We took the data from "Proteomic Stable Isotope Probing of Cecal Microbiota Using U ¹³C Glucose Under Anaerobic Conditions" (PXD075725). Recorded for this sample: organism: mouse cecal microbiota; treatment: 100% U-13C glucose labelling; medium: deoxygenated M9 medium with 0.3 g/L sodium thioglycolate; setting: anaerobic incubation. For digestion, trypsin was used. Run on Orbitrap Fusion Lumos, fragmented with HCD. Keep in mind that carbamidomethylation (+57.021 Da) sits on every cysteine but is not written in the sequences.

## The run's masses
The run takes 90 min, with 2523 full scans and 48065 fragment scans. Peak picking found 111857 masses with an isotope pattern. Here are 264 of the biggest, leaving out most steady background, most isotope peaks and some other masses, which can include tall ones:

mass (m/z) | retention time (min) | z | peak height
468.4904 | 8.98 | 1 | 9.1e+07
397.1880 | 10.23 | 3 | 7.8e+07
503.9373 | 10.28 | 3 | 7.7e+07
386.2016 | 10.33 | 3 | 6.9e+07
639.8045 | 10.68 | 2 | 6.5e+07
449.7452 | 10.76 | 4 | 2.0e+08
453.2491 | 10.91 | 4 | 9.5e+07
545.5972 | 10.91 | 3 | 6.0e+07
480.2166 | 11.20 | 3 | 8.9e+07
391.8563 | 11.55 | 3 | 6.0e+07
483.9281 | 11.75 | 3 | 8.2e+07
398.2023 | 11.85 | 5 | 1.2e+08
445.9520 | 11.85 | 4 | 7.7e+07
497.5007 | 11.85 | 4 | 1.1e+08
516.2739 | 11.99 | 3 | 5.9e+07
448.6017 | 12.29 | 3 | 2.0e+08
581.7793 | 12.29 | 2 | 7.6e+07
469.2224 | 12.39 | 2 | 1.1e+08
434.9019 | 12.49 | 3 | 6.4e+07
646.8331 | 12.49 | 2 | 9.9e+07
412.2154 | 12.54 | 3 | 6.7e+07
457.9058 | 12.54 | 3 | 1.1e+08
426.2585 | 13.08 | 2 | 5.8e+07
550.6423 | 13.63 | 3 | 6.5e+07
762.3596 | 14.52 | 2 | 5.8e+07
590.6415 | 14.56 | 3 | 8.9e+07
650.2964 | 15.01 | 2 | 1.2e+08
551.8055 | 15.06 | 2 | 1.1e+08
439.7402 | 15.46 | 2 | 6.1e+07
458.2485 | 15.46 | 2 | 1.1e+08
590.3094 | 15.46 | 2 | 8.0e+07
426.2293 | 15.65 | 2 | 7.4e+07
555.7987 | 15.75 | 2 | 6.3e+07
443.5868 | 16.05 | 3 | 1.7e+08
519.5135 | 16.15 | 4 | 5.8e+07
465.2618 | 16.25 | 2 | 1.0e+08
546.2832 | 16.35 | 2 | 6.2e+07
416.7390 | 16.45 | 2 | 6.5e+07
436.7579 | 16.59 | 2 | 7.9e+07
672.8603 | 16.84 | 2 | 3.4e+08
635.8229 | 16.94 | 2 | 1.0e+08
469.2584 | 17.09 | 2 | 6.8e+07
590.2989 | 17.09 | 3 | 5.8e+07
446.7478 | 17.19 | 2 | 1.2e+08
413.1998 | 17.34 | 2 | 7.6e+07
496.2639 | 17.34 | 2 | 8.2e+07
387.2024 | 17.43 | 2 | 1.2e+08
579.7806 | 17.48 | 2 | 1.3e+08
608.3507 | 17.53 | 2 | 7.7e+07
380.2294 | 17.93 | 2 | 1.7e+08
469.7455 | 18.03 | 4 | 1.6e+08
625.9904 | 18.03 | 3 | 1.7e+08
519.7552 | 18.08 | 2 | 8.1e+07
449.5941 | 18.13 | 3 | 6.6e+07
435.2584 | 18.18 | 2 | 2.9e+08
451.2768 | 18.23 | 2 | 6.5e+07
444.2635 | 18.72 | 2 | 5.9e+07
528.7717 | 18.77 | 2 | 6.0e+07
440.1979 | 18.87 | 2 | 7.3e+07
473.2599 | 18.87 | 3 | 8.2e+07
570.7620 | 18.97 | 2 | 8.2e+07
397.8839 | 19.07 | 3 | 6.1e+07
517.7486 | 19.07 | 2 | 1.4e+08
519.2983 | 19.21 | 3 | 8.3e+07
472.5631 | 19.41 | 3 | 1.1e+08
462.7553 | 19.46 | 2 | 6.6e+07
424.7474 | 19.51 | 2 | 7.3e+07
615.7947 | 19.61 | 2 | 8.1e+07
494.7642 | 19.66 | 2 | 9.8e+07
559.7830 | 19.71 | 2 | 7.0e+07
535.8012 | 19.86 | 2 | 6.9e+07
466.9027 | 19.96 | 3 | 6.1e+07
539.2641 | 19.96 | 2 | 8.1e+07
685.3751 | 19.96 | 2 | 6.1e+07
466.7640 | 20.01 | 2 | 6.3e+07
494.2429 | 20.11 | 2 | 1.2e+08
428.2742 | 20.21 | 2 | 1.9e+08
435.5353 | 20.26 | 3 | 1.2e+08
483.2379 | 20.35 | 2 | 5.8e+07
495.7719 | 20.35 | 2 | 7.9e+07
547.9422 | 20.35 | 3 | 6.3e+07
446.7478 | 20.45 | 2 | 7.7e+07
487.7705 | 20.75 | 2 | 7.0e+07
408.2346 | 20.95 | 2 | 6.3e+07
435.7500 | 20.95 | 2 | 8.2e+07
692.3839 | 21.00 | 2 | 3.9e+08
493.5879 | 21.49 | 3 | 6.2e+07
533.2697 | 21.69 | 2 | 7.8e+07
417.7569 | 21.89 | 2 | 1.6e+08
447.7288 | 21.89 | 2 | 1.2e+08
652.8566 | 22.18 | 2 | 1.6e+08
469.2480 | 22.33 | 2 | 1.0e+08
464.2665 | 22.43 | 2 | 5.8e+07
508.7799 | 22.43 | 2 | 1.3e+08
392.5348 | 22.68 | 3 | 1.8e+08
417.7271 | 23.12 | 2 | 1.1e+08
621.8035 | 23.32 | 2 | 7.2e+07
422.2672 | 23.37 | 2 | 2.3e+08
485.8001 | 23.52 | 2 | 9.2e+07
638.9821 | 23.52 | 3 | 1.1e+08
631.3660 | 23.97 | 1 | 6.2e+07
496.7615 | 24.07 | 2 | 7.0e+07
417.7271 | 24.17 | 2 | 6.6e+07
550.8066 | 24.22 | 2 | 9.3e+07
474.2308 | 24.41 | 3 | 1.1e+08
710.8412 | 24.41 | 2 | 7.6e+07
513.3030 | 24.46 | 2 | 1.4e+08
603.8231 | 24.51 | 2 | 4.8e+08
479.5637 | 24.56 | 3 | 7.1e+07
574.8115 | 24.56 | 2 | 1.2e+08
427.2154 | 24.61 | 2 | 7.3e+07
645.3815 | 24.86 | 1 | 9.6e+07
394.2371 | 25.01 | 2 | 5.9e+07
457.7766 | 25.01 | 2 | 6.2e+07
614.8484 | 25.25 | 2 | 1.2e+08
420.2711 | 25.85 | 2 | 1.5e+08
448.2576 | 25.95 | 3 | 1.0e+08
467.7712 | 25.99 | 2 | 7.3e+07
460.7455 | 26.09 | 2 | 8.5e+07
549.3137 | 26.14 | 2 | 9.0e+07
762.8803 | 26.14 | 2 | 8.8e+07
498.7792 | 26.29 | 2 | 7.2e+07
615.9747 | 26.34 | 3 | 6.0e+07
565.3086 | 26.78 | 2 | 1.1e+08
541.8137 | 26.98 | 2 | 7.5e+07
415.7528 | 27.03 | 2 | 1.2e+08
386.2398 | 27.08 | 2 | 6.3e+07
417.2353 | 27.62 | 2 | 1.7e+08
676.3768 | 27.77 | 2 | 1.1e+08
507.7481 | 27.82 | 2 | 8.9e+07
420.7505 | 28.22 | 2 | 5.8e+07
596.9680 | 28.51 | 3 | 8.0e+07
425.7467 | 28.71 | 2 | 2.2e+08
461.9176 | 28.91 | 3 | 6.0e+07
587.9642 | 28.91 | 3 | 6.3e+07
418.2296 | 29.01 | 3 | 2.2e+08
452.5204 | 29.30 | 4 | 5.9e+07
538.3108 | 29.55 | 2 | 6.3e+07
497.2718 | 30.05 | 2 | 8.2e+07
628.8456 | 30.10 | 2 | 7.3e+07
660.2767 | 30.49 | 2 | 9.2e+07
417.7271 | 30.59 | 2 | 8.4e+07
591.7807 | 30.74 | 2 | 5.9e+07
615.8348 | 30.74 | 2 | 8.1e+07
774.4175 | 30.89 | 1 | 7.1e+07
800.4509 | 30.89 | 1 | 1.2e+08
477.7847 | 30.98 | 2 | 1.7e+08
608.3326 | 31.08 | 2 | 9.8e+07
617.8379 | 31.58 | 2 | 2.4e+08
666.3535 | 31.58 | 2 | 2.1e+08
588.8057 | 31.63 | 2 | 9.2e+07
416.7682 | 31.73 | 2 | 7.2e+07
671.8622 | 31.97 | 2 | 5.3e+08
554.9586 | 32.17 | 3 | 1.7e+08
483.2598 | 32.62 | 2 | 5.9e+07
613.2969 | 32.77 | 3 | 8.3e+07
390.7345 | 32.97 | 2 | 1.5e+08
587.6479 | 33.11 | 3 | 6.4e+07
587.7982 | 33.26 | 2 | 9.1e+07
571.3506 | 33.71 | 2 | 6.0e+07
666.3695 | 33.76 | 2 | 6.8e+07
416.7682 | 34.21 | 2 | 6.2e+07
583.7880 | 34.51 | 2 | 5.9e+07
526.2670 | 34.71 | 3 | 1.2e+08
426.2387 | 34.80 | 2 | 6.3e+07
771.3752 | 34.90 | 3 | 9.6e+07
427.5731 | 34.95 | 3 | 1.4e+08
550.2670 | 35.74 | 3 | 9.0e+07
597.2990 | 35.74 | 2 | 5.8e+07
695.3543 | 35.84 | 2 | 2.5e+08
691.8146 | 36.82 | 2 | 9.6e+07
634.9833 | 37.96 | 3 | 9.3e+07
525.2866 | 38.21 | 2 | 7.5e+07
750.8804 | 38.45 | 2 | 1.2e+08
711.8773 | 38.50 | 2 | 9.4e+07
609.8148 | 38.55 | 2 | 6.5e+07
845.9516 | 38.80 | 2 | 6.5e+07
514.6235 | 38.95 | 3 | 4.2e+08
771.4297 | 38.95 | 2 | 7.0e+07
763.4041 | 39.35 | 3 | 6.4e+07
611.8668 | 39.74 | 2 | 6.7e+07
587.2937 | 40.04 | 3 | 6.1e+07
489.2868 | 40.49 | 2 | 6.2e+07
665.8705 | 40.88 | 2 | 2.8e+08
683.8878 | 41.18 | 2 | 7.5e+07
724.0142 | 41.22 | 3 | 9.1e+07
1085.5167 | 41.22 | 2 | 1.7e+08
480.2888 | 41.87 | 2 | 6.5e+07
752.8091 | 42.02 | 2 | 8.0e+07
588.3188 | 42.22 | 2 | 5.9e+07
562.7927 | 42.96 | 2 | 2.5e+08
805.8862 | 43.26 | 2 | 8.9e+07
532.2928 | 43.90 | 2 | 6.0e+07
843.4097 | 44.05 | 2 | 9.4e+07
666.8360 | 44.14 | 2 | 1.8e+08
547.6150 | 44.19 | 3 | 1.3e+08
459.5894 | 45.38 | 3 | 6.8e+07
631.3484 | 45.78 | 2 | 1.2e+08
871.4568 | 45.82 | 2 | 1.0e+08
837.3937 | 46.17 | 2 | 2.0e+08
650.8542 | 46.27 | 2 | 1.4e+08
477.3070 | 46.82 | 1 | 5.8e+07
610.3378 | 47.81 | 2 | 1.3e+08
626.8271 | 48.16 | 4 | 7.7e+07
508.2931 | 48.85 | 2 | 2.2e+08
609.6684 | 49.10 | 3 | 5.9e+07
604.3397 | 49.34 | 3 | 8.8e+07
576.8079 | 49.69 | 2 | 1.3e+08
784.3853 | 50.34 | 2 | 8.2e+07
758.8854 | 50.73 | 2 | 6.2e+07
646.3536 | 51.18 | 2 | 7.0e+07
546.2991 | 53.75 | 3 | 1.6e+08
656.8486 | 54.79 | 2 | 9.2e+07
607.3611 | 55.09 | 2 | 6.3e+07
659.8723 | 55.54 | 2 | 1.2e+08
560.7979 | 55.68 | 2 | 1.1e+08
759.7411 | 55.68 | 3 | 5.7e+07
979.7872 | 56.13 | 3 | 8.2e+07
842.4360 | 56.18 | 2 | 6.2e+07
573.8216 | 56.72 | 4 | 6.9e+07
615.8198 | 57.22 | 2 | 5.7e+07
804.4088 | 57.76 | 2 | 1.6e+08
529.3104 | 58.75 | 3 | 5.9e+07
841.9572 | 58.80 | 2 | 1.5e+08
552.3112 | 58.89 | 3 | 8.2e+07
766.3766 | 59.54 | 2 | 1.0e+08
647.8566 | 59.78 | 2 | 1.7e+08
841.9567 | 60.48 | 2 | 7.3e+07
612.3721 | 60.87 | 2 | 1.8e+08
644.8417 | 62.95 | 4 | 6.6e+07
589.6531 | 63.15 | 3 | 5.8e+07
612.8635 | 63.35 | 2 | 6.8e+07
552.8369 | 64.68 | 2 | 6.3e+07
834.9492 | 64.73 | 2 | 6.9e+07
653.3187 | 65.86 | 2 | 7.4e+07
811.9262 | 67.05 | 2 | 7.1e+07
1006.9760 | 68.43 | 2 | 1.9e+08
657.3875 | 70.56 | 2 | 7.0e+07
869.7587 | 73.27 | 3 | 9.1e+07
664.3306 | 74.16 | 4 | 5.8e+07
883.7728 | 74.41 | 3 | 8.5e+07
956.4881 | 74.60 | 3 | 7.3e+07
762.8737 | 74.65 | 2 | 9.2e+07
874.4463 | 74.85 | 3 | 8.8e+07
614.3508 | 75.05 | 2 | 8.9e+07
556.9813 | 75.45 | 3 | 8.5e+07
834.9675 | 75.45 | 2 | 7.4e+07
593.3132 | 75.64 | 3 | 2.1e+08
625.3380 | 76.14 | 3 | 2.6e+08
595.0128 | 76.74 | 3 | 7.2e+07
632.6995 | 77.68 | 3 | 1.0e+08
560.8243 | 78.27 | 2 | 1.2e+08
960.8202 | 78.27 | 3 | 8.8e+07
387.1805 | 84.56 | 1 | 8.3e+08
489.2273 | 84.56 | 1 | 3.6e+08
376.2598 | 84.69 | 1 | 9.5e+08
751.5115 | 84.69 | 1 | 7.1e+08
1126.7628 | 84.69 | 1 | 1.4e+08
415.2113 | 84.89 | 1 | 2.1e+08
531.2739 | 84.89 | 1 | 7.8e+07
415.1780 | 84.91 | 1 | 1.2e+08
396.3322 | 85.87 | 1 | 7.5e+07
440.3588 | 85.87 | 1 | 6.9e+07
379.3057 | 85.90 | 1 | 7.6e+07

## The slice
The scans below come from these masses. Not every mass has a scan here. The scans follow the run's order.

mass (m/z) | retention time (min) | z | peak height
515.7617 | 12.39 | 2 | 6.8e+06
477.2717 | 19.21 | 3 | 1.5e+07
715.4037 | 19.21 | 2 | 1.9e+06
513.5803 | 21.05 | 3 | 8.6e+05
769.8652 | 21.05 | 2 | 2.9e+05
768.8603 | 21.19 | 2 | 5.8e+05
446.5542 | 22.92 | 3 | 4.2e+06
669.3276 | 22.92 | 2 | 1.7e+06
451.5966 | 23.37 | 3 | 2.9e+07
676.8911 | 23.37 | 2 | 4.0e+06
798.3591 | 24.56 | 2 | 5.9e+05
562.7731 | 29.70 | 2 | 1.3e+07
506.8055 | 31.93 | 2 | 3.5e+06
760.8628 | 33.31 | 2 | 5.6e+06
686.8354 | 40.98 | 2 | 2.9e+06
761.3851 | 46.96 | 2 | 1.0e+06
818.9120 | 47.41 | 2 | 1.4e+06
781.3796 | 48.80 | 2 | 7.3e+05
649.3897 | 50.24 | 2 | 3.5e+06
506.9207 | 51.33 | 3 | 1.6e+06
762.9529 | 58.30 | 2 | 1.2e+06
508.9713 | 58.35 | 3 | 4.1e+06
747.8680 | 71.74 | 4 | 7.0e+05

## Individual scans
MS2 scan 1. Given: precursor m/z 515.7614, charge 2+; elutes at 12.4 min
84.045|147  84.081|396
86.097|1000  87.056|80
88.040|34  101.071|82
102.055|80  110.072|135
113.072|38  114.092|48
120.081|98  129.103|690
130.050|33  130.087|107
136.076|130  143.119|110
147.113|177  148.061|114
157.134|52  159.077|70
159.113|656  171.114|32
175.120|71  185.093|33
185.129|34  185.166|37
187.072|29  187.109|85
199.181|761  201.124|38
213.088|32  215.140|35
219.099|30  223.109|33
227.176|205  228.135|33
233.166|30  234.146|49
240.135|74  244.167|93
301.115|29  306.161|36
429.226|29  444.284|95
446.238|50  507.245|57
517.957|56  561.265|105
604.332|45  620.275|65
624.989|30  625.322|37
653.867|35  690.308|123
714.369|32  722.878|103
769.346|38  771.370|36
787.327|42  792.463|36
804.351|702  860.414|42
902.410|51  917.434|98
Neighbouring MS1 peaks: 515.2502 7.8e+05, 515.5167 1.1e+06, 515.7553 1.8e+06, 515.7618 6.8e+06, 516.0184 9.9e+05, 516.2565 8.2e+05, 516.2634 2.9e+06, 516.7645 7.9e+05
Possible sequences:
- LLNEDRAAE | 99%
Ion assignments: {"84.05": "E-H2O immonium", "86.10": "L/I immonium", "87.06": "N immonium", "88.04": "D immonium", "102.06": "E immonium", "130.05": "y(1)-H2O", "148.06": "y(1)", "199.18": "a(2)", "219.10": "y(2)", "227.18": "b(2)", "228.14": "int(LN)", "446.24": "y(4)", "561.27": "y(5)", "690.31": "y(6)", "787.33": "y(7)-NH3", "804.35": "y(7)", "917.43": "y(8)"}

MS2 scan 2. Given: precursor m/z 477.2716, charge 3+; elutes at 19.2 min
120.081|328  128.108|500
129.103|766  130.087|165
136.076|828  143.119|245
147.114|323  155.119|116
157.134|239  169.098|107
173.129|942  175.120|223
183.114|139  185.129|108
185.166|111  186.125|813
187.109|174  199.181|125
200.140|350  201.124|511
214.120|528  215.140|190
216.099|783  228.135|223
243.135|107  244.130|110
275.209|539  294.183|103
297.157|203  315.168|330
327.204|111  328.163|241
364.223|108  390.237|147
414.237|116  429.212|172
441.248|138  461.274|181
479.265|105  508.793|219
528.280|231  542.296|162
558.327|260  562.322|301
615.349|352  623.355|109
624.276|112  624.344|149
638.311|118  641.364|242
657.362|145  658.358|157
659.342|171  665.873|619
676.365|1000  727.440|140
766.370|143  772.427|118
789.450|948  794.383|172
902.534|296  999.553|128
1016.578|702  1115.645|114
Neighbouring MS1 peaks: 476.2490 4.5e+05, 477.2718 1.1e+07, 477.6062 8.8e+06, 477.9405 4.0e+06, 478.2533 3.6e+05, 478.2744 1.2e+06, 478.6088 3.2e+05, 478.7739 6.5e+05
Possible sequences:
- VTNVNILNTADKK | 99%
Ion assignments: {"129.10": "y(1)-H2O", "130.09": "y(1)-NH3", "147.11": "y(1)", "173.13": "a(2)", "183.11": "b(2)-H2O", "186.13": "int(NV-CO)", "187.11": "y(3)-NH3^2", "200.14": "int(NI-CO)", "201.12": "b(2)", "214.12": "int(NV)", "216.10": "int(TN)", "228.14": "int(NI)", "244.13": "int(DK)", "275.21": "y(2)", "297.16": "b(3)-H2O", "315.17": "b(3)", "327.20": "int(VNI)", "328.16": "int(NVN)", "390.24": "y(3)", "414.24": "b(4)", "429.21": "int(TNVN)", "441.25": "int(NVNI)", "461.27": "y(4)", "508.79": "y(9)^2", "528.28": "b(5)", "558.33": "y(10)^2", "562.32": "y(5)", "615.35": "y(11)^2", "623.36": "b(6)-H2O", "624.34": "b(6)-NH3", "641.36": "b(6)", "657.36": "y(12)-NH3^2", "658.36": "y(6)-H2O", "659.34": "y(6)-NH3", "665.87": "y(12)^2", "676.37": "y(6)", "772.43": "y(7)-NH3", "789.45": "y(7)", "902.53": "y(8)", "999.55": "y(9)-NH3", "1016.58": "y(9)", "1115.65": "y(10)"}

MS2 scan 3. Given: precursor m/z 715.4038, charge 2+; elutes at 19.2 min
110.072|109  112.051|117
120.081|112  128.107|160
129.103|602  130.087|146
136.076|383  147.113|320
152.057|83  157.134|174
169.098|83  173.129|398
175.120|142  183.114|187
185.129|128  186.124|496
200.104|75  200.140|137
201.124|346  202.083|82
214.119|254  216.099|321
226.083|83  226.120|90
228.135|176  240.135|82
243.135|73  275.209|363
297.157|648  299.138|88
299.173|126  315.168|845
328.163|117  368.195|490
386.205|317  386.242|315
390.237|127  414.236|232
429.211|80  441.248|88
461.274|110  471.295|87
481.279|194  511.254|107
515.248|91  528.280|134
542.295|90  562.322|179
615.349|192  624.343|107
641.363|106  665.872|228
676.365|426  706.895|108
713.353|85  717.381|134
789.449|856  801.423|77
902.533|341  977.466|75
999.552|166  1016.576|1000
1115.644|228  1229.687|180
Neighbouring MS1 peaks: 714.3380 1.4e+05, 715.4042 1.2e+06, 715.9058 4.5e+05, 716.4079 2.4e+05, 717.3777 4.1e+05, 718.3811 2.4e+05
Same neutral mass as scan 2, at another charge and at about the same time. Shared peaks include that scan's y(5), y(6), y(7), y(8), y(9), y(10), y(11)^2 and y(12)^2.
Possible sequences:
- VTNVNILNTADKK | 99%
Ion assignments: {"129.10": "y(1)-H2O", "130.09": "y(1)-NH3", "147.11": "y(1)", "173.13": "a(2)", "183.11": "b(2)-H2O", "186.12": "int(NV-CO)", "200.14": "int(NI-CO)", "201.12": "b(2)", "214.12": "int(NV)", "216.10": "int(TN)", "228.14": "int(NI)", "275.21": "y(2)", "297.16": "b(3)-H2O", "315.17": "b(3)", "328.16": "int(NVN)", "386.24": "a(4)", "390.24": "y(3)", "414.24": "b(4)", "429.21": "int(TNVN)", "441.25": "int(NVNI)", "461.27": "y(4)", "511.25": "b(5)-NH3", "528.28": "b(5)", "562.32": "y(5)", "615.35": "y(11)^2", "624.34": "b(6)-NH3", "641.36": "b(6)", "665.87": "y(12)^2", "676.37": "y(6)", "706.90": "parent-NH3^2", "789.45": "y(7)", "902.53": "y(8)", "999.55": "y(9)-NH3", "1016.58": "y(9)", "1115.64": "y(10)", "1229.69": "y(11)"}

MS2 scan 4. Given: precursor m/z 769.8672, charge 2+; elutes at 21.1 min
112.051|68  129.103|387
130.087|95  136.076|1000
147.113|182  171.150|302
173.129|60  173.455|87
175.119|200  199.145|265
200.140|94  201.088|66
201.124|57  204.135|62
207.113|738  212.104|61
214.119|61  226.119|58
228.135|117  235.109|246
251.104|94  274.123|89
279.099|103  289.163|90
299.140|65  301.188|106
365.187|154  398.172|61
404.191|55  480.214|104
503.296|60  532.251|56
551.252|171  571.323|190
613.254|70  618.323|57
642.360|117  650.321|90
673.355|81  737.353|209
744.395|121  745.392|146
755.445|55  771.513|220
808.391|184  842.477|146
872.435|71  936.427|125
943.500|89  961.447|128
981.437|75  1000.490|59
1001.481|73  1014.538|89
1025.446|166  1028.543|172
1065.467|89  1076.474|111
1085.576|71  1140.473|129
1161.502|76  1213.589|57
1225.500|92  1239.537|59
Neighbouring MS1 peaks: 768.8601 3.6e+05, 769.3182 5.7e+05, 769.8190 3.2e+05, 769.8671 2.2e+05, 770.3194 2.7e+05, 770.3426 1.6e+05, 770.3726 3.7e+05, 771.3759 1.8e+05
Possible sequences:
- VVICEGNM(+15.99)DNTLR as its M+2 isotope | 85%
- other | 15%
Ion assignments: {"171.15": "a(2)", "175.12": "y(1)", "199.15": "b(2)", "503.30": "y(4)", "613.25": "y(10)^2", "618.32": "y(5)", "936.43": "y(8)", "1065.47": "y(9)", "1161.50": "y(10)-CH4SO", "1225.50": "y(10)"}

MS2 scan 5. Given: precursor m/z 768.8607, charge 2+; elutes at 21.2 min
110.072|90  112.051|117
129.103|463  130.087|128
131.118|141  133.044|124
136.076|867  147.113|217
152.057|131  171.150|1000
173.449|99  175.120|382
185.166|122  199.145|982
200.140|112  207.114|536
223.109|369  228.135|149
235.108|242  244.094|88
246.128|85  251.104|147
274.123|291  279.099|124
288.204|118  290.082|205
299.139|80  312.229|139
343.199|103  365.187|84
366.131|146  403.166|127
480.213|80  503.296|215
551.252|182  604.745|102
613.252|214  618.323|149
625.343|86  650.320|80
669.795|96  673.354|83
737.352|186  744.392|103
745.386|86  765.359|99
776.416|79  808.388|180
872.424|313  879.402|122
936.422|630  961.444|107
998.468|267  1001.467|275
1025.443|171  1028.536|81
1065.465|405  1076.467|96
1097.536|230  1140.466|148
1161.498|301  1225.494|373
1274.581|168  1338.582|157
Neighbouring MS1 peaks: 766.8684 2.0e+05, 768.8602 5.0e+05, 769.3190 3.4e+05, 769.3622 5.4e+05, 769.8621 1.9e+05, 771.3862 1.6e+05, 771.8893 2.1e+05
Possible sequences:
- VVICEGNM(+15.99)DNTLR | 99%
Ion assignments: {"133.04": "C(cam) immonium", "171.15": "a(2)", "175.12": "y(1)", "199.15": "b(2)", "288.20": "y(2)", "312.23": "b(3)", "403.17": "int(ICE)", "503.30": "y(4)", "604.75": "y(10)-NH3^2", "613.25": "y(10)^2", "618.32": "y(5)", "669.80": "y(11)^2", "765.36": "y(6)", "872.42": "y(8)-CH4SO", "879.40": "y(7)", "936.42": "y(8)", "1001.47": "y(9)-CH4SO", "1065.47": "y(9)", "1161.50": "y(10)-CH4SO", "1225.49": "y(10)", "1274.58": "y(11)-CH4SO", "1338.58": "y(11)"}

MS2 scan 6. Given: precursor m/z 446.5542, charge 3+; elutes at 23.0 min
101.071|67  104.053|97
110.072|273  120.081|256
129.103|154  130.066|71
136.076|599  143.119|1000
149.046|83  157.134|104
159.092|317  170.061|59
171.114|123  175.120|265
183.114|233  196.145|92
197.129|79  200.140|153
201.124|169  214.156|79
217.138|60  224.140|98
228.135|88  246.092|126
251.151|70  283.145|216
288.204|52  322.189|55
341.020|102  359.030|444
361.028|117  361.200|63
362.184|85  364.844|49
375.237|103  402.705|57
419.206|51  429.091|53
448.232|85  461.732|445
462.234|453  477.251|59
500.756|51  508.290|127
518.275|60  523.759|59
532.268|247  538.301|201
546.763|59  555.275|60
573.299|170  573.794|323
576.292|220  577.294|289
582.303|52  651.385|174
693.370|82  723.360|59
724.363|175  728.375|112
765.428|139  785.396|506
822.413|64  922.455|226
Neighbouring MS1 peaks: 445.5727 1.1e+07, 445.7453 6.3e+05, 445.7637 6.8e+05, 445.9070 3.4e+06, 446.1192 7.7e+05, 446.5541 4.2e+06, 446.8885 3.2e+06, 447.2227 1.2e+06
Possible sequences:
- EVWTEENKFR | 99%
Ion assignments: {"120.08": "F immonium", "159.09": "W immonium", "175.12": "y(1)", "201.12": "a(2)", "322.19": "y(2)", "402.71": "y(6)-H2O^2", "462.23": "y(7)^2", "546.76": "y(8)-NH3^2", "555.28": "y(8)^2", "693.37": "y(5)", "822.41": "y(6)"}

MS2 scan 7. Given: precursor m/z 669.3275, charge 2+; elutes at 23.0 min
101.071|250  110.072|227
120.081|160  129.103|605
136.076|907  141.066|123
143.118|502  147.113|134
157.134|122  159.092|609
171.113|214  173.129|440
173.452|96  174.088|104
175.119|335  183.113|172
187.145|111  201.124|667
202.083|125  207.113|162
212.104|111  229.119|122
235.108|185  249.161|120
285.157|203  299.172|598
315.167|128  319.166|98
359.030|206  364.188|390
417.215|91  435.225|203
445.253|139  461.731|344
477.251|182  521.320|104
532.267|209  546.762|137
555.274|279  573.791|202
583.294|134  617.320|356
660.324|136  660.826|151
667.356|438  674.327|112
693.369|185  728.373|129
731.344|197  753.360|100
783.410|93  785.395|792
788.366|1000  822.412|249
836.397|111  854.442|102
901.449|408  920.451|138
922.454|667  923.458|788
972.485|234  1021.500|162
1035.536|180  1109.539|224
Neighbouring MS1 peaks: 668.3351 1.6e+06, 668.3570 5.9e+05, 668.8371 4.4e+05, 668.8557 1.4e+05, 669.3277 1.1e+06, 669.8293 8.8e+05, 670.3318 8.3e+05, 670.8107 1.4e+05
Same neutral mass as scan 6, at another charge and at about the same time. Recurring here: that scan's y(1), y(5), y(6) and y(8)^2.
Possible sequences:
- EVWTEENKFR | 99%
Ion assignments: {"120.08": "F immonium", "159.09": "W immonium", "175.12": "y(1)", "201.12": "a(2)", "229.12": "b(2)", "546.76": "y(8)-NH3^2", "555.27": "y(8)^2", "660.32": "parent-H2O^2", "660.83": "parent-H2O^2 iso1", "693.37": "y(5)", "822.41": "y(6)", "923.46": "y(7)", "1109.54": "y(8)"}

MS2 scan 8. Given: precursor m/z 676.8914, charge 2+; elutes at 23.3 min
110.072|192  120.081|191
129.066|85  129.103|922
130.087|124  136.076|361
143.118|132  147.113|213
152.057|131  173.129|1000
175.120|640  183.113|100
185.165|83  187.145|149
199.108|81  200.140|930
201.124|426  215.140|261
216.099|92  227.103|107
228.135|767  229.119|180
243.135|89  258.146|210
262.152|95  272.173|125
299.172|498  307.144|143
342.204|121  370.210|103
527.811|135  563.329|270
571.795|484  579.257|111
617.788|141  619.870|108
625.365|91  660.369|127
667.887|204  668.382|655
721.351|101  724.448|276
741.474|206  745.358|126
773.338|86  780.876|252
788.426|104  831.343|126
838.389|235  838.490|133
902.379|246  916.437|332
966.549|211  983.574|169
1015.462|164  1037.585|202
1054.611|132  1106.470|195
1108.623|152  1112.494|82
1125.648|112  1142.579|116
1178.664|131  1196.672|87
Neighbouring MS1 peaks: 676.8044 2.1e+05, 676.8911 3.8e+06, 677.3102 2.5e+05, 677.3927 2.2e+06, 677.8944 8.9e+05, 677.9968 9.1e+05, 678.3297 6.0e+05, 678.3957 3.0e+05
Possible sequences:
- NLAAGANPISLRR | 99%
Ion assignments: {"129.07": "int(AG)", "173.13": "int(IS-CO)", "175.12": "y(1)", "183.11": "int(IS-H2O)", "200.14": "a(2)", "201.12": "int(IS)", "228.14": "b(2)", "299.17": "b(3)", "370.21": "b(4)", "527.81": "y(10)^2", "563.33": "y(11)^2", "619.87": "y(12)^2", "667.89": "parent-H2O^2", "668.38": "parent-NH3^2", "724.45": "y(6)-NH3", "741.47": "y(6)", "838.49": "y(7)-NH3", "966.55": "y(9)-NH3", "983.57": "y(9)", "1037.59": "y(10)-NH3", "1054.61": "y(10)", "1108.62": "y(11)-NH3", "1125.65": "y(11)", "1178.66": "b(12)"}

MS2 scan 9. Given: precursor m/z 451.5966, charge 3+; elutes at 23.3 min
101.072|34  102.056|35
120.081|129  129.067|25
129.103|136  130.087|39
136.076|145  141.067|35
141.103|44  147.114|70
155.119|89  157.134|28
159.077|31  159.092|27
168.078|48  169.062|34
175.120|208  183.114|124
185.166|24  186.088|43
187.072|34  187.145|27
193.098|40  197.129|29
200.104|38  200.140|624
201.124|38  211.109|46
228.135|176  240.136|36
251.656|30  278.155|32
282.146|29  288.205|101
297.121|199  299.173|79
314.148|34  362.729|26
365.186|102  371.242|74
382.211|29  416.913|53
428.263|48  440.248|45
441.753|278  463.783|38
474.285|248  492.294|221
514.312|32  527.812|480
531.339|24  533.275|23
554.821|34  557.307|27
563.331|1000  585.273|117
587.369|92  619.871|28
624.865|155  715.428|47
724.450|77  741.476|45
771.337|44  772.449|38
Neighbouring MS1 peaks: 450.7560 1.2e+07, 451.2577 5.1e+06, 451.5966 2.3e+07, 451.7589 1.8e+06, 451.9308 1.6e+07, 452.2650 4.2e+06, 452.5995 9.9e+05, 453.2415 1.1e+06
Same neutral mass as scan 8, in a different charge state and at about the same time. Recurring here: scan 8's b(2), b(3), y(1), y(6), y(10)^2, y(11)^2 and y(12)^2.
Possible sequences:
- NLAAGANPISLRR | 99%
Ion assignments: {"101.07": "int(AG-CO)", "129.07": "int(AG)", "175.12": "y(1)", "183.11": "int(IS-H2O)", "200.10": "int(AAG)", "200.14": "a(2)", "201.12": "int(IS)", "211.11": "b(2)-NH3", "228.14": "b(2)", "282.15": "b(3)-NH3", "299.17": "b(3)", "362.73": "y(6)-NH3^2", "371.24": "y(6)^2", "428.26": "y(7)^2", "463.78": "y(8)^2", "492.29": "y(9)^2", "514.31": "y(4)-NH3", "527.81": "y(10)^2", "531.34": "y(4)", "554.82": "y(11)-NH3^2", "563.33": "y(11)^2", "619.87": "y(12)^2", "724.45": "y(6)-NH3", "741.48": "y(6)"}
Looks chimeric with: QGQIWIR (2+), giving b(2) 186.09, y(2) 288.21, b(3) 314.15, y(3) 474.29, y(4) 587.37, y(5) 715.43, y(6) 772.45

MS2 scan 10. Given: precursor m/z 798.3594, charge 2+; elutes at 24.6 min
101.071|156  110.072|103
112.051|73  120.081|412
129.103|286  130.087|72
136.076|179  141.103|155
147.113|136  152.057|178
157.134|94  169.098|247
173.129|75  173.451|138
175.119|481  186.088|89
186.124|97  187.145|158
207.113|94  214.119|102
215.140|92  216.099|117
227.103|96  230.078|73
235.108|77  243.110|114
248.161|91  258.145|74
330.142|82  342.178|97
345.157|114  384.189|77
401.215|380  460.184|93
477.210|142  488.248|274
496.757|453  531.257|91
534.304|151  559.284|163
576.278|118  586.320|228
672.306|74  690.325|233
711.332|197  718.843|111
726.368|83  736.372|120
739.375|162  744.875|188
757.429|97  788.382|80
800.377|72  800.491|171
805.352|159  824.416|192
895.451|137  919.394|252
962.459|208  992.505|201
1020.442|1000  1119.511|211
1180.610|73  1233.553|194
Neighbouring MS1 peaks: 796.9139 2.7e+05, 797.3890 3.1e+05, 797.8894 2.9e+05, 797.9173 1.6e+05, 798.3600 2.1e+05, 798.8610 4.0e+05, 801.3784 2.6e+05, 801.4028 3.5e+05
Possible sequences:
- FSQNVTNDMASPER | 99%
Ion assignments: {"101.07": "Q immonium", "120.08": "F immonium", "175.12": "y(1)", "186.12": "int(NV-CO)", "207.11": "a(2)", "214.12": "int(NV)", "216.10": "int(SQ)", "227.10": "int(PE)", "230.08": "int(ND)", "235.11": "b(2)", "243.11": "int(QN)", "330.14": "int(SQN)", "342.18": "int(QNV)", "345.16": "b(3)-H2O", "384.19": "y(3)-NH3", "401.22": "y(3)", "460.18": "b(4)-NH3", "477.21": "b(4)", "488.25": "y(4)", "559.28": "y(5)", "576.28": "b(5)", "690.33": "y(6)", "805.35": "y(7)", "919.39": "y(8)", "1020.44": "y(9)", "1119.51": "y(10)", "1233.55": "y(11)"}

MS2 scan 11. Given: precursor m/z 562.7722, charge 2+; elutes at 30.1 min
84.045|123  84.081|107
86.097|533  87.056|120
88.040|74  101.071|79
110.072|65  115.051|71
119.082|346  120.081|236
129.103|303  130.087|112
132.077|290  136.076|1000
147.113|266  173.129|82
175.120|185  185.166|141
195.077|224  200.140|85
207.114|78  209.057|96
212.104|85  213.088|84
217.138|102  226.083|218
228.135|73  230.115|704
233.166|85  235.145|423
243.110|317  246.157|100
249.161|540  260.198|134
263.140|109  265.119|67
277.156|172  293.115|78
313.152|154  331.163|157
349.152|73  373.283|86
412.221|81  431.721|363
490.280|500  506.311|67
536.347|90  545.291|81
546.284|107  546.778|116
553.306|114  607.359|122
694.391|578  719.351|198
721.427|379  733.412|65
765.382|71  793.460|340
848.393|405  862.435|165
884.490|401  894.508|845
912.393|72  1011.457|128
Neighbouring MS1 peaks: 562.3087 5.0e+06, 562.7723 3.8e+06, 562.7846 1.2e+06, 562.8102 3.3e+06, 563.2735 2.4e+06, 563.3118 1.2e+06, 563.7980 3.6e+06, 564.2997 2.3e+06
Possible sequences:
- IYENDPFAR | 99%
Ion assignments: {"84.05": "E-H2O immonium", "86.10": "L/I immonium", "87.06": "N immonium", "88.04": "D immonium", "120.08": "F immonium", "136.08": "Y immonium", "175.12": "y(1)", "246.16": "y(2)", "249.16": "a(2)", "277.16": "b(2)", "490.28": "y(4)", "719.35": "y(6)", "848.39": "y(7)", "1011.46": "y(8)"}
Looks chimeric with: TQTVSTFLAR (2+), giving b(2) 230.12, b(3) 331.16, y(4) 506.31, y(5) 607.36, y(6) 694.39, b(7) 765.38, y(7) 793.46, y(8) 894.51

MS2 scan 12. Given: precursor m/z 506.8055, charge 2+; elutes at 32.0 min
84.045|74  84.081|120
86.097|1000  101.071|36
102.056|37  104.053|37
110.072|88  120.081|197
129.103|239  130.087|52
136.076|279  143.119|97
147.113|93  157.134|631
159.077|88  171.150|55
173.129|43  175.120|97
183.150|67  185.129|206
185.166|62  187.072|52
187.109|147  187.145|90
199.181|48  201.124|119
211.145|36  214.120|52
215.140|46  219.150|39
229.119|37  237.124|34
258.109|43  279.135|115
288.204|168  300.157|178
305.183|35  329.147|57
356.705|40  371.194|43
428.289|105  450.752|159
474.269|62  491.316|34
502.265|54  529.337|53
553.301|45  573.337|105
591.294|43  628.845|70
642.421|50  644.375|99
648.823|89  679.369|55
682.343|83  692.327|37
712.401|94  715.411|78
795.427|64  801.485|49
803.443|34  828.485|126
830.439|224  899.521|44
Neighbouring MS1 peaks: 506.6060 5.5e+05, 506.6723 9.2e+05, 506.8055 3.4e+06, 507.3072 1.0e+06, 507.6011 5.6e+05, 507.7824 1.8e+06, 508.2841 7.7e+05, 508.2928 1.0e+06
Possible sequences:
- LADALTPLAK | 99%
Ion assignments: {"84.08": "K-NH3 immonium", "86.10": "L/I immonium", "129.10": "y(1)-H2O", "130.09": "y(1)-NH3", "147.11": "y(1)", "157.13": "a(2)", "185.13": "b(2)", "201.12": "y(2)-NH3", "258.11": "int(ADA)", "300.16": "b(3)", "371.19": "b(4)", "428.29": "y(4)", "529.34": "y(5)", "642.42": "y(6)", "828.49": "y(8)", "899.52": "y(9)"}

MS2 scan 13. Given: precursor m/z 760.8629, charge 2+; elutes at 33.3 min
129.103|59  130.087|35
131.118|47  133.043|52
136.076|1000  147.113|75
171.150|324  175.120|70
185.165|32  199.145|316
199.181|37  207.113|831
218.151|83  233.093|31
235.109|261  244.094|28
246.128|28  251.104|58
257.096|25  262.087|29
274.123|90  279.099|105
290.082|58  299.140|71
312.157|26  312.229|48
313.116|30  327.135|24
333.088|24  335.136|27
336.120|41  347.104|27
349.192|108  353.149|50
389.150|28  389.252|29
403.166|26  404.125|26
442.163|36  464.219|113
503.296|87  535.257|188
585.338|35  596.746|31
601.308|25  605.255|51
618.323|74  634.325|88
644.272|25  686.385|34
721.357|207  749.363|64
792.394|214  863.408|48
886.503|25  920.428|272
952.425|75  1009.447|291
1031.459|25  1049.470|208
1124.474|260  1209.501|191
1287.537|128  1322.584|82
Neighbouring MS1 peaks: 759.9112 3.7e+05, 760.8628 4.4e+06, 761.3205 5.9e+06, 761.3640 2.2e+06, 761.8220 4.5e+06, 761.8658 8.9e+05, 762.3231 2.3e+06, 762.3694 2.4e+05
Against scan 5, this peptide measures about 16.00 Da lighter. The peaks in common include that scan's b(2), b(3), y(1), y(4) and y(5). Shifted by that mass: scan 5's y(6) to 749.36, y(7) to 863.41, y(8) to 920.43, y(9) to 1049.47, y(10) to 1209.50.
Possible sequences:
- VVICEGNMDNTLR | 99%
Ion assignments: {"133.04": "C(cam) immonium", "171.15": "a(2)", "175.12": "y(1)", "199.15": "b(2)", "312.23": "b(3)", "347.10": "int(CEG)", "389.25": "y(3)", "403.17": "int(ICE)", "503.30": "y(4)", "596.75": "y(10)-NH3^2", "601.31": "b(5)", "605.26": "y(10)^2", "618.32": "y(5)", "749.36": "y(6)", "863.41": "y(7)", "920.43": "y(8)", "1031.46": "y(9)-H2O", "1049.47": "y(9)", "1209.50": "y(10)", "1322.58": "y(11)"}

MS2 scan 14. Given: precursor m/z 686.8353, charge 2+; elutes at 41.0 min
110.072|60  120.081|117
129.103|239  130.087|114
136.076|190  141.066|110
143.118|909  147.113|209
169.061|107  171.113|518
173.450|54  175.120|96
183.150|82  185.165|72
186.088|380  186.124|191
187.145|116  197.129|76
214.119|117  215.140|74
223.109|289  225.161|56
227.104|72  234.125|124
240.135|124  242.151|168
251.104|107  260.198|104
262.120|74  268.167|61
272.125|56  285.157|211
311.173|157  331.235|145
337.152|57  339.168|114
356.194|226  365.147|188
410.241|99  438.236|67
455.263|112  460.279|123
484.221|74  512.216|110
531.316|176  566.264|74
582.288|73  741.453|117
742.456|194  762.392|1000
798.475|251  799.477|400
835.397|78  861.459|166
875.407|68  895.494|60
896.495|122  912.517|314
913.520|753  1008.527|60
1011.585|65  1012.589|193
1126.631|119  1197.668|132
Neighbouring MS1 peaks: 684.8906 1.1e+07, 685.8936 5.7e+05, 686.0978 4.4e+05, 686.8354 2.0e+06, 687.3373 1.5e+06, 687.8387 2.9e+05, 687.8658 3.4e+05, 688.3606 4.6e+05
Possible sequences:
- SYNFVPYNVNR | 99%
Ion assignments: {"120.08": "F immonium", "136.08": "Y immonium", "175.12": "y(1)", "223.11": "a(2)", "251.10": "b(2)", "337.15": "a(3)", "365.15": "b(3)", "484.22": "a(4)", "512.22": "b(4)", "762.39": "y(6)", "861.46": "y(7)", "1008.53": "y(8)"}

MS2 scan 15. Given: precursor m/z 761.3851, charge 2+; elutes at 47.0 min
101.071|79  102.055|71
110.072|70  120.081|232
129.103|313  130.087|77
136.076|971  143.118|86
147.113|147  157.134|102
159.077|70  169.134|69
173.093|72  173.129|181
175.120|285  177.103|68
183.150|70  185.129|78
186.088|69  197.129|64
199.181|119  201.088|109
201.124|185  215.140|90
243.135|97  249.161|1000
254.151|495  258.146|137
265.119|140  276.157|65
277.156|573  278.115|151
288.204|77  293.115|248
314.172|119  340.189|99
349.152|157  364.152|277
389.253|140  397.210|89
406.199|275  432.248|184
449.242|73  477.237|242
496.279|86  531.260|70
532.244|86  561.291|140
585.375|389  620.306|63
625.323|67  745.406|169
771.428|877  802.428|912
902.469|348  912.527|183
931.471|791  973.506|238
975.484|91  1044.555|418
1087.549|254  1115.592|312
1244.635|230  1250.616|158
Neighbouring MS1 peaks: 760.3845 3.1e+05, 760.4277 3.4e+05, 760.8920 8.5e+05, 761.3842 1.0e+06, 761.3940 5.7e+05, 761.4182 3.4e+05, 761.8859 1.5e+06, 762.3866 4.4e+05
Possible sequences:
- ASIYNAMPIEGVEK | 99%
Ion assignments: {"102.06": "E immonium", "129.10": "y(1)-H2O", "130.09": "y(1)-NH3", "136.08": "Y immonium", "147.11": "y(1)", "159.08": "b(2)", "254.15": "b(3)-H2O", "258.15": "y(2)-H2O", "276.16": "y(2)", "340.19": "int(PIE)", "349.15": "int(YNA)", "397.21": "int(PIEG)", "432.25": "y(4)", "496.28": "int(PIEGV)", "531.26": "b(5)-H2O", "532.24": "b(5)-NH3", "561.29": "y(5)", "620.31": "b(6)", "625.32": "int(PIEGVE)", "771.43": "y(7)", "902.47": "y(8)", "973.51": "y(9)", "1087.55": "y(10)", "1250.62": "y(11)"}
Looks chimeric with: LYEALEGCPVTIR (2+), giving y(1) 175.12, b(2) 277.16, y(2) 288.20, y(3) 389.25, b(3) 406.20, b(4) 477.24, y(5) 585.38, y(6) 745.41, y(7) 802.43, y(8) 931.47, y(9) 1044.56, y(10) 1115.59, y(11) 1244.64

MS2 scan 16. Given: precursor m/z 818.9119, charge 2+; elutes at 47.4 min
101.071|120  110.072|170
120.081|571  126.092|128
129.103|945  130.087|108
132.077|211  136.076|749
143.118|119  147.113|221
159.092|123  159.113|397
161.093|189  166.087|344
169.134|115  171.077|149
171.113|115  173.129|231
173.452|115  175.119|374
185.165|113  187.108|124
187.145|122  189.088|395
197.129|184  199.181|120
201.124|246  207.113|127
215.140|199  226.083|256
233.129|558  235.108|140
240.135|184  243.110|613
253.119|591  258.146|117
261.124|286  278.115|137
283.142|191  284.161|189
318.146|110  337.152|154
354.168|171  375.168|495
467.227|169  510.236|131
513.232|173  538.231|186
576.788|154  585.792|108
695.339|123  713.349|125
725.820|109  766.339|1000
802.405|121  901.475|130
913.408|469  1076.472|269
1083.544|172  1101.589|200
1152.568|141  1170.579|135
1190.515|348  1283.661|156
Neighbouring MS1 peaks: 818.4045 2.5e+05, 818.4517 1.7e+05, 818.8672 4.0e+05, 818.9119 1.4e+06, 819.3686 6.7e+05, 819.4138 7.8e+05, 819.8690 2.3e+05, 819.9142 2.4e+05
Possible sequences:
- NQKPGQTESLSLTSF | 90%
Ion assignments: {"101.07": "Q immonium", "120.08": "F immonium", "166.09": "y(1)", "226.08": "b(2)-NH3", "235.11": "y(2)-H2O", "243.11": "b(2)", "253.12": "y(2)", "283.14": "int(PGQ)", "354.17": "y(3)", "513.23": "int(PGQTE)", "576.79": "b(11)-H2O^2", "585.79": "b(11)^2", "1083.54": "b(10)", "1152.57": "b(11)-H2O", "1170.58": "b(11)", "1283.66": "b(12)"}

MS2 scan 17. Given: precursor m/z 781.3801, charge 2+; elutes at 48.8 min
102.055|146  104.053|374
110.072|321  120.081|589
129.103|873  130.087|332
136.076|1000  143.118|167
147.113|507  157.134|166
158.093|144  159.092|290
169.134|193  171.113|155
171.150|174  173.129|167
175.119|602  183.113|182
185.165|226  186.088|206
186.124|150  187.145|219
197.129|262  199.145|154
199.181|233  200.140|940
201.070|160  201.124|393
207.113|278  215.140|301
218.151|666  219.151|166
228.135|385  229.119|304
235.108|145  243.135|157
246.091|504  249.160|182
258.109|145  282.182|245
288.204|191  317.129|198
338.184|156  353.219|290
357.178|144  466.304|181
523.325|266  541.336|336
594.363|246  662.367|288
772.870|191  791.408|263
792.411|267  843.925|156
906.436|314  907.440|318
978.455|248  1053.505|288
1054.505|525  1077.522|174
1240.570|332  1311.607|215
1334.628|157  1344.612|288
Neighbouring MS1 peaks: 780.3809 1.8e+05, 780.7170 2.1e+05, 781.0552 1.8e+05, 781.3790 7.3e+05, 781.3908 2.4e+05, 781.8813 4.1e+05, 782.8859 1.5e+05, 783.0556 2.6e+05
Possible sequences: no reliable match

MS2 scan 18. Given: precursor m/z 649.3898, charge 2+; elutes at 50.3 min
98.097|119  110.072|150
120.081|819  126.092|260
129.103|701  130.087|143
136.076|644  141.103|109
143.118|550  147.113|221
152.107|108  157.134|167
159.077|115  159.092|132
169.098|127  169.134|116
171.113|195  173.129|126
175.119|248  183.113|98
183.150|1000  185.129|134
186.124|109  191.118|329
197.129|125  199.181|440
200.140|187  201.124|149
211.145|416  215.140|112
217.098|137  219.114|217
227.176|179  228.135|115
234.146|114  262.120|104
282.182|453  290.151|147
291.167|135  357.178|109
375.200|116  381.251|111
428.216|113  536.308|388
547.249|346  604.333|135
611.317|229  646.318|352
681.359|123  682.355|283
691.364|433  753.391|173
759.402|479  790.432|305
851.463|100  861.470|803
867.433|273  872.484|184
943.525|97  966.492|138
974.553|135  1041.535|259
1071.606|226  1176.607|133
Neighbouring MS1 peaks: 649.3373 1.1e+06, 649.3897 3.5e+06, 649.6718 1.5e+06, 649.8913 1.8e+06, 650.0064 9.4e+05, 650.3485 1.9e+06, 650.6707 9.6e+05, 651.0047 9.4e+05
Possible sequences:
- LLPIAVSGADITK | 99%
Ion assignments: {"129.10": "y(1)-H2O", "130.09": "y(1)-NH3", "147.11": "y(1)", "199.18": "a(2)", "227.18": "b(2)", "282.18": "int(PIA)", "357.18": "int(GADI)", "381.25": "int(PIAV)", "536.31": "y(11)^2", "604.33": "y(6)", "691.36": "y(7)", "790.43": "y(8)", "861.47": "y(9)", "974.55": "y(10)", "1071.61": "y(11)"}

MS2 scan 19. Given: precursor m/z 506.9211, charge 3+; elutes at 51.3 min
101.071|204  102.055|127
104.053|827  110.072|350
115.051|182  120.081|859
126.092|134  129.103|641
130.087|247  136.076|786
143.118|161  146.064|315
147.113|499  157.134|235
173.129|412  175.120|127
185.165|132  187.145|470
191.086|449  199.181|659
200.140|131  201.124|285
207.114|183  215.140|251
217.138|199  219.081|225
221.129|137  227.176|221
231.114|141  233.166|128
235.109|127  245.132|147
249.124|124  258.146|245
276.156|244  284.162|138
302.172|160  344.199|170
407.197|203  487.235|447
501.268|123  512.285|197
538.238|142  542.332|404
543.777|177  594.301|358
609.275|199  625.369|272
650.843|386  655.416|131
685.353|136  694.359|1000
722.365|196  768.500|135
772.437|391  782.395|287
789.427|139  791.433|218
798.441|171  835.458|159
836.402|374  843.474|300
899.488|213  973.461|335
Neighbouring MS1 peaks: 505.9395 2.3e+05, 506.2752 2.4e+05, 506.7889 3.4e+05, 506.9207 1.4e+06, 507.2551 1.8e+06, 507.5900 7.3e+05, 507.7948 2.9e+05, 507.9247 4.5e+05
Possible sequences:
- MSLTLHNLAMMEK | 99%
Ion assignments: {"102.06": "E immonium", "104.05": "M immonium", "110.07": "H immonium", "129.10": "y(1)-H2O", "130.09": "y(1)-NH3", "147.11": "y(1)", "191.09": "a(2)", "219.08": "b(2)", "258.15": "y(2)-H2O", "276.16": "y(2)", "284.16": "int(SLT-H2O)", "302.17": "int(SLT)", "407.20": "y(3)", "487.24": "y(8)^2", "538.24": "y(4)", "543.78": "y(9)^2", "594.30": "y(10)^2", "609.28": "y(5)", "650.84": "y(11)^2", "685.35": "y(12)-H2O^2", "694.36": "y(12)^2", "722.37": "y(6)", "836.40": "y(7)", "973.46": "y(8)"}

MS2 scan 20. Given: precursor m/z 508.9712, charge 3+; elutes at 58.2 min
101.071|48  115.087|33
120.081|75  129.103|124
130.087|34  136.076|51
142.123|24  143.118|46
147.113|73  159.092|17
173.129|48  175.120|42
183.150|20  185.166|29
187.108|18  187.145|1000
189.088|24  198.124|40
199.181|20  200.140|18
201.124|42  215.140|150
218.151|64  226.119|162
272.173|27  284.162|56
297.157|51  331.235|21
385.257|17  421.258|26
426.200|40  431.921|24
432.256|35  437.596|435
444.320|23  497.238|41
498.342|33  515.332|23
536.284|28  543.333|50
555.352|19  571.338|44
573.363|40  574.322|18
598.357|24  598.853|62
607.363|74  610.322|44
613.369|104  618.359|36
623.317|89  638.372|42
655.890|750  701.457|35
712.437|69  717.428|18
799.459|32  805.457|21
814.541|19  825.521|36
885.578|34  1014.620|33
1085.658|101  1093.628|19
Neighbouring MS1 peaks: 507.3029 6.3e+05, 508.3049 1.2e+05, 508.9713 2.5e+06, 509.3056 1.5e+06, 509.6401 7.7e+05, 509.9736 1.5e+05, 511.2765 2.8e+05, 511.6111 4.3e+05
Possible sequences:
- TIPQAEALKELLAK | 99%
Ion assignments: {"101.07": "Q immonium", "129.10": "y(1)-H2O", "130.09": "y(1)-NH3", "147.11": "y(1)", "187.15": "a(2)", "198.12": "int(PQ-CO)", "200.14": "y(2)-H2O", "201.12": "y(2)-NH3", "215.14": "b(2)", "218.15": "y(2)", "226.12": "int(PQ)", "297.16": "int(PQA)", "331.24": "y(3)", "426.20": "int(PQAE)", "437.60": "y(12)^3", "444.32": "y(4)", "497.24": "int(PQAEA)", "543.33": "y(10)^2", "555.35": "y(5)-H2O", "573.36": "y(5)", "598.36": "y(11)-H2O^2", "598.85": "y(11)-NH3^2", "607.36": "y(11)^2", "610.32": "int(PQAEAL)", "655.89": "y(12)^2", "701.46": "y(6)", "712.44": "y(13)^2", "814.54": "y(7)", "885.58": "y(8)", "1014.62": "y(9)", "1085.66": "y(10)"}

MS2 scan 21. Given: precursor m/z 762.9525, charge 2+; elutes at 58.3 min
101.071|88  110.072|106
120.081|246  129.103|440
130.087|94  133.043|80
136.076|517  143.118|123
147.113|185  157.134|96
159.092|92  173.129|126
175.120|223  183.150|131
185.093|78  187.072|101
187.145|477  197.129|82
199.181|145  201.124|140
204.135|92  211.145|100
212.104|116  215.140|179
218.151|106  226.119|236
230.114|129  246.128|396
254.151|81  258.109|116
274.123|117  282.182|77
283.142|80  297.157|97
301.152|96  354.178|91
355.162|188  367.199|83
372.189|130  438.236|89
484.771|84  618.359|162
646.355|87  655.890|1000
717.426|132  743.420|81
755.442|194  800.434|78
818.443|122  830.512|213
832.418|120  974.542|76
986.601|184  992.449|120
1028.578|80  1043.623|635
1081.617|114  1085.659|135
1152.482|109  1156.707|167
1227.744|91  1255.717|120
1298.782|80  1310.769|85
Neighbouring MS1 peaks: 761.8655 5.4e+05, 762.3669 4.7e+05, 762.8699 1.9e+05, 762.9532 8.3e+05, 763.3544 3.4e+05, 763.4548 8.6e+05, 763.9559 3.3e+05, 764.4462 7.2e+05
Same neutral mass as scan 20, in a different charge state and at about the same time. Recurring here: that scan's b(2), y(1), y(2), y(10) and y(12)^2.
Possible sequences:
- TIPQAEALKELLAK | 90%
Ion assignments: {"101.07": "Q immonium", "129.10": "y(1)-H2O", "130.09": "y(1)-NH3", "147.11": "y(1)", "187.15": "a(2)", "197.13": "b(2)-H2O", "201.12": "y(2)-NH3", "215.14": "b(2)", "218.15": "y(2)", "297.16": "int(PQA)", "655.89": "y(12)^2", "1085.66": "y(10)", "1310.77": "y(12)"}

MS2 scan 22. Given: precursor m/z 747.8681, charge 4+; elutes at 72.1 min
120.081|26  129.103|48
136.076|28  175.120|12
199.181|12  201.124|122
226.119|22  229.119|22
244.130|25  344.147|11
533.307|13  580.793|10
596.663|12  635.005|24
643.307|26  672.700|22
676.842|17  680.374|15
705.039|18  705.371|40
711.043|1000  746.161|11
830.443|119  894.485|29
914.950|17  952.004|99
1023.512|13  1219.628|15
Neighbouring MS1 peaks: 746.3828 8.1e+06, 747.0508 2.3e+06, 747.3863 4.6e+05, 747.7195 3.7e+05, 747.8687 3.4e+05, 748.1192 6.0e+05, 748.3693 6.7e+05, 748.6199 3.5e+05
Possible sequences:
- LLDKGDYFHAPVVDDAGKYFVDNFSR | 60%
- other | 40%
Ion assignments: {"120.08": "F immonium", "136.08": "Y immonium", "175.12": "y(1)", "199.18": "a(2)", "580.79": "b(10)^2", "643.31": "y(11)-H2O^2", "914.95": "y(16)^2"}

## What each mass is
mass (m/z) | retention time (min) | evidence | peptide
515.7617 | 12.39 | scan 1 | LLNEDRAAE
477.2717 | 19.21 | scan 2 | VTNVNILNTADKK
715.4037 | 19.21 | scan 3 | VTNVNILNTADKK
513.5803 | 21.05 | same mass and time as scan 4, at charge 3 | VVICEGNM(+15.99)DNTLR as its M+2 isotope
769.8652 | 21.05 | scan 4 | VVICEGNM(+15.99)DNTLR as its M+2 isotope
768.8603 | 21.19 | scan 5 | VVICEGNM(+15.99)DNTLR
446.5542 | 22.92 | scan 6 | EVWTEENKFR
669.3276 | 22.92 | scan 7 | EVWTEENKFR
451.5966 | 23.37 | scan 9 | NLAAGANPISLRR
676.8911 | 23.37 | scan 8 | NLAAGANPISLRR
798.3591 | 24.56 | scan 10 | FSQNVTNDMASPER
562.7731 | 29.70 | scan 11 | IYENDPFAR
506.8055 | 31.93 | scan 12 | LADALTPLAK
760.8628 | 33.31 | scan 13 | VVICEGNMDNTLR
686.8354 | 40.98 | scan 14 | SYNFVPYNVNR
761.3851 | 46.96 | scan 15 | ASIYNAMPIEGVEK
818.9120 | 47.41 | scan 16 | NQKPGQTESLSLTSF
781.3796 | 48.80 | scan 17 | unknown
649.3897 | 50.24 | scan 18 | LLPIAVSGADITK
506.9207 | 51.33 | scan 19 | MSLTLHNLAMMEK
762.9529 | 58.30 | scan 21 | TIPQAEALKELLAK
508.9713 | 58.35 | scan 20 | TIPQAEALKELLAK
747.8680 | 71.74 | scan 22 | LLDKGDYFHAPVVDDAGKYFVDNFSR (uncertain)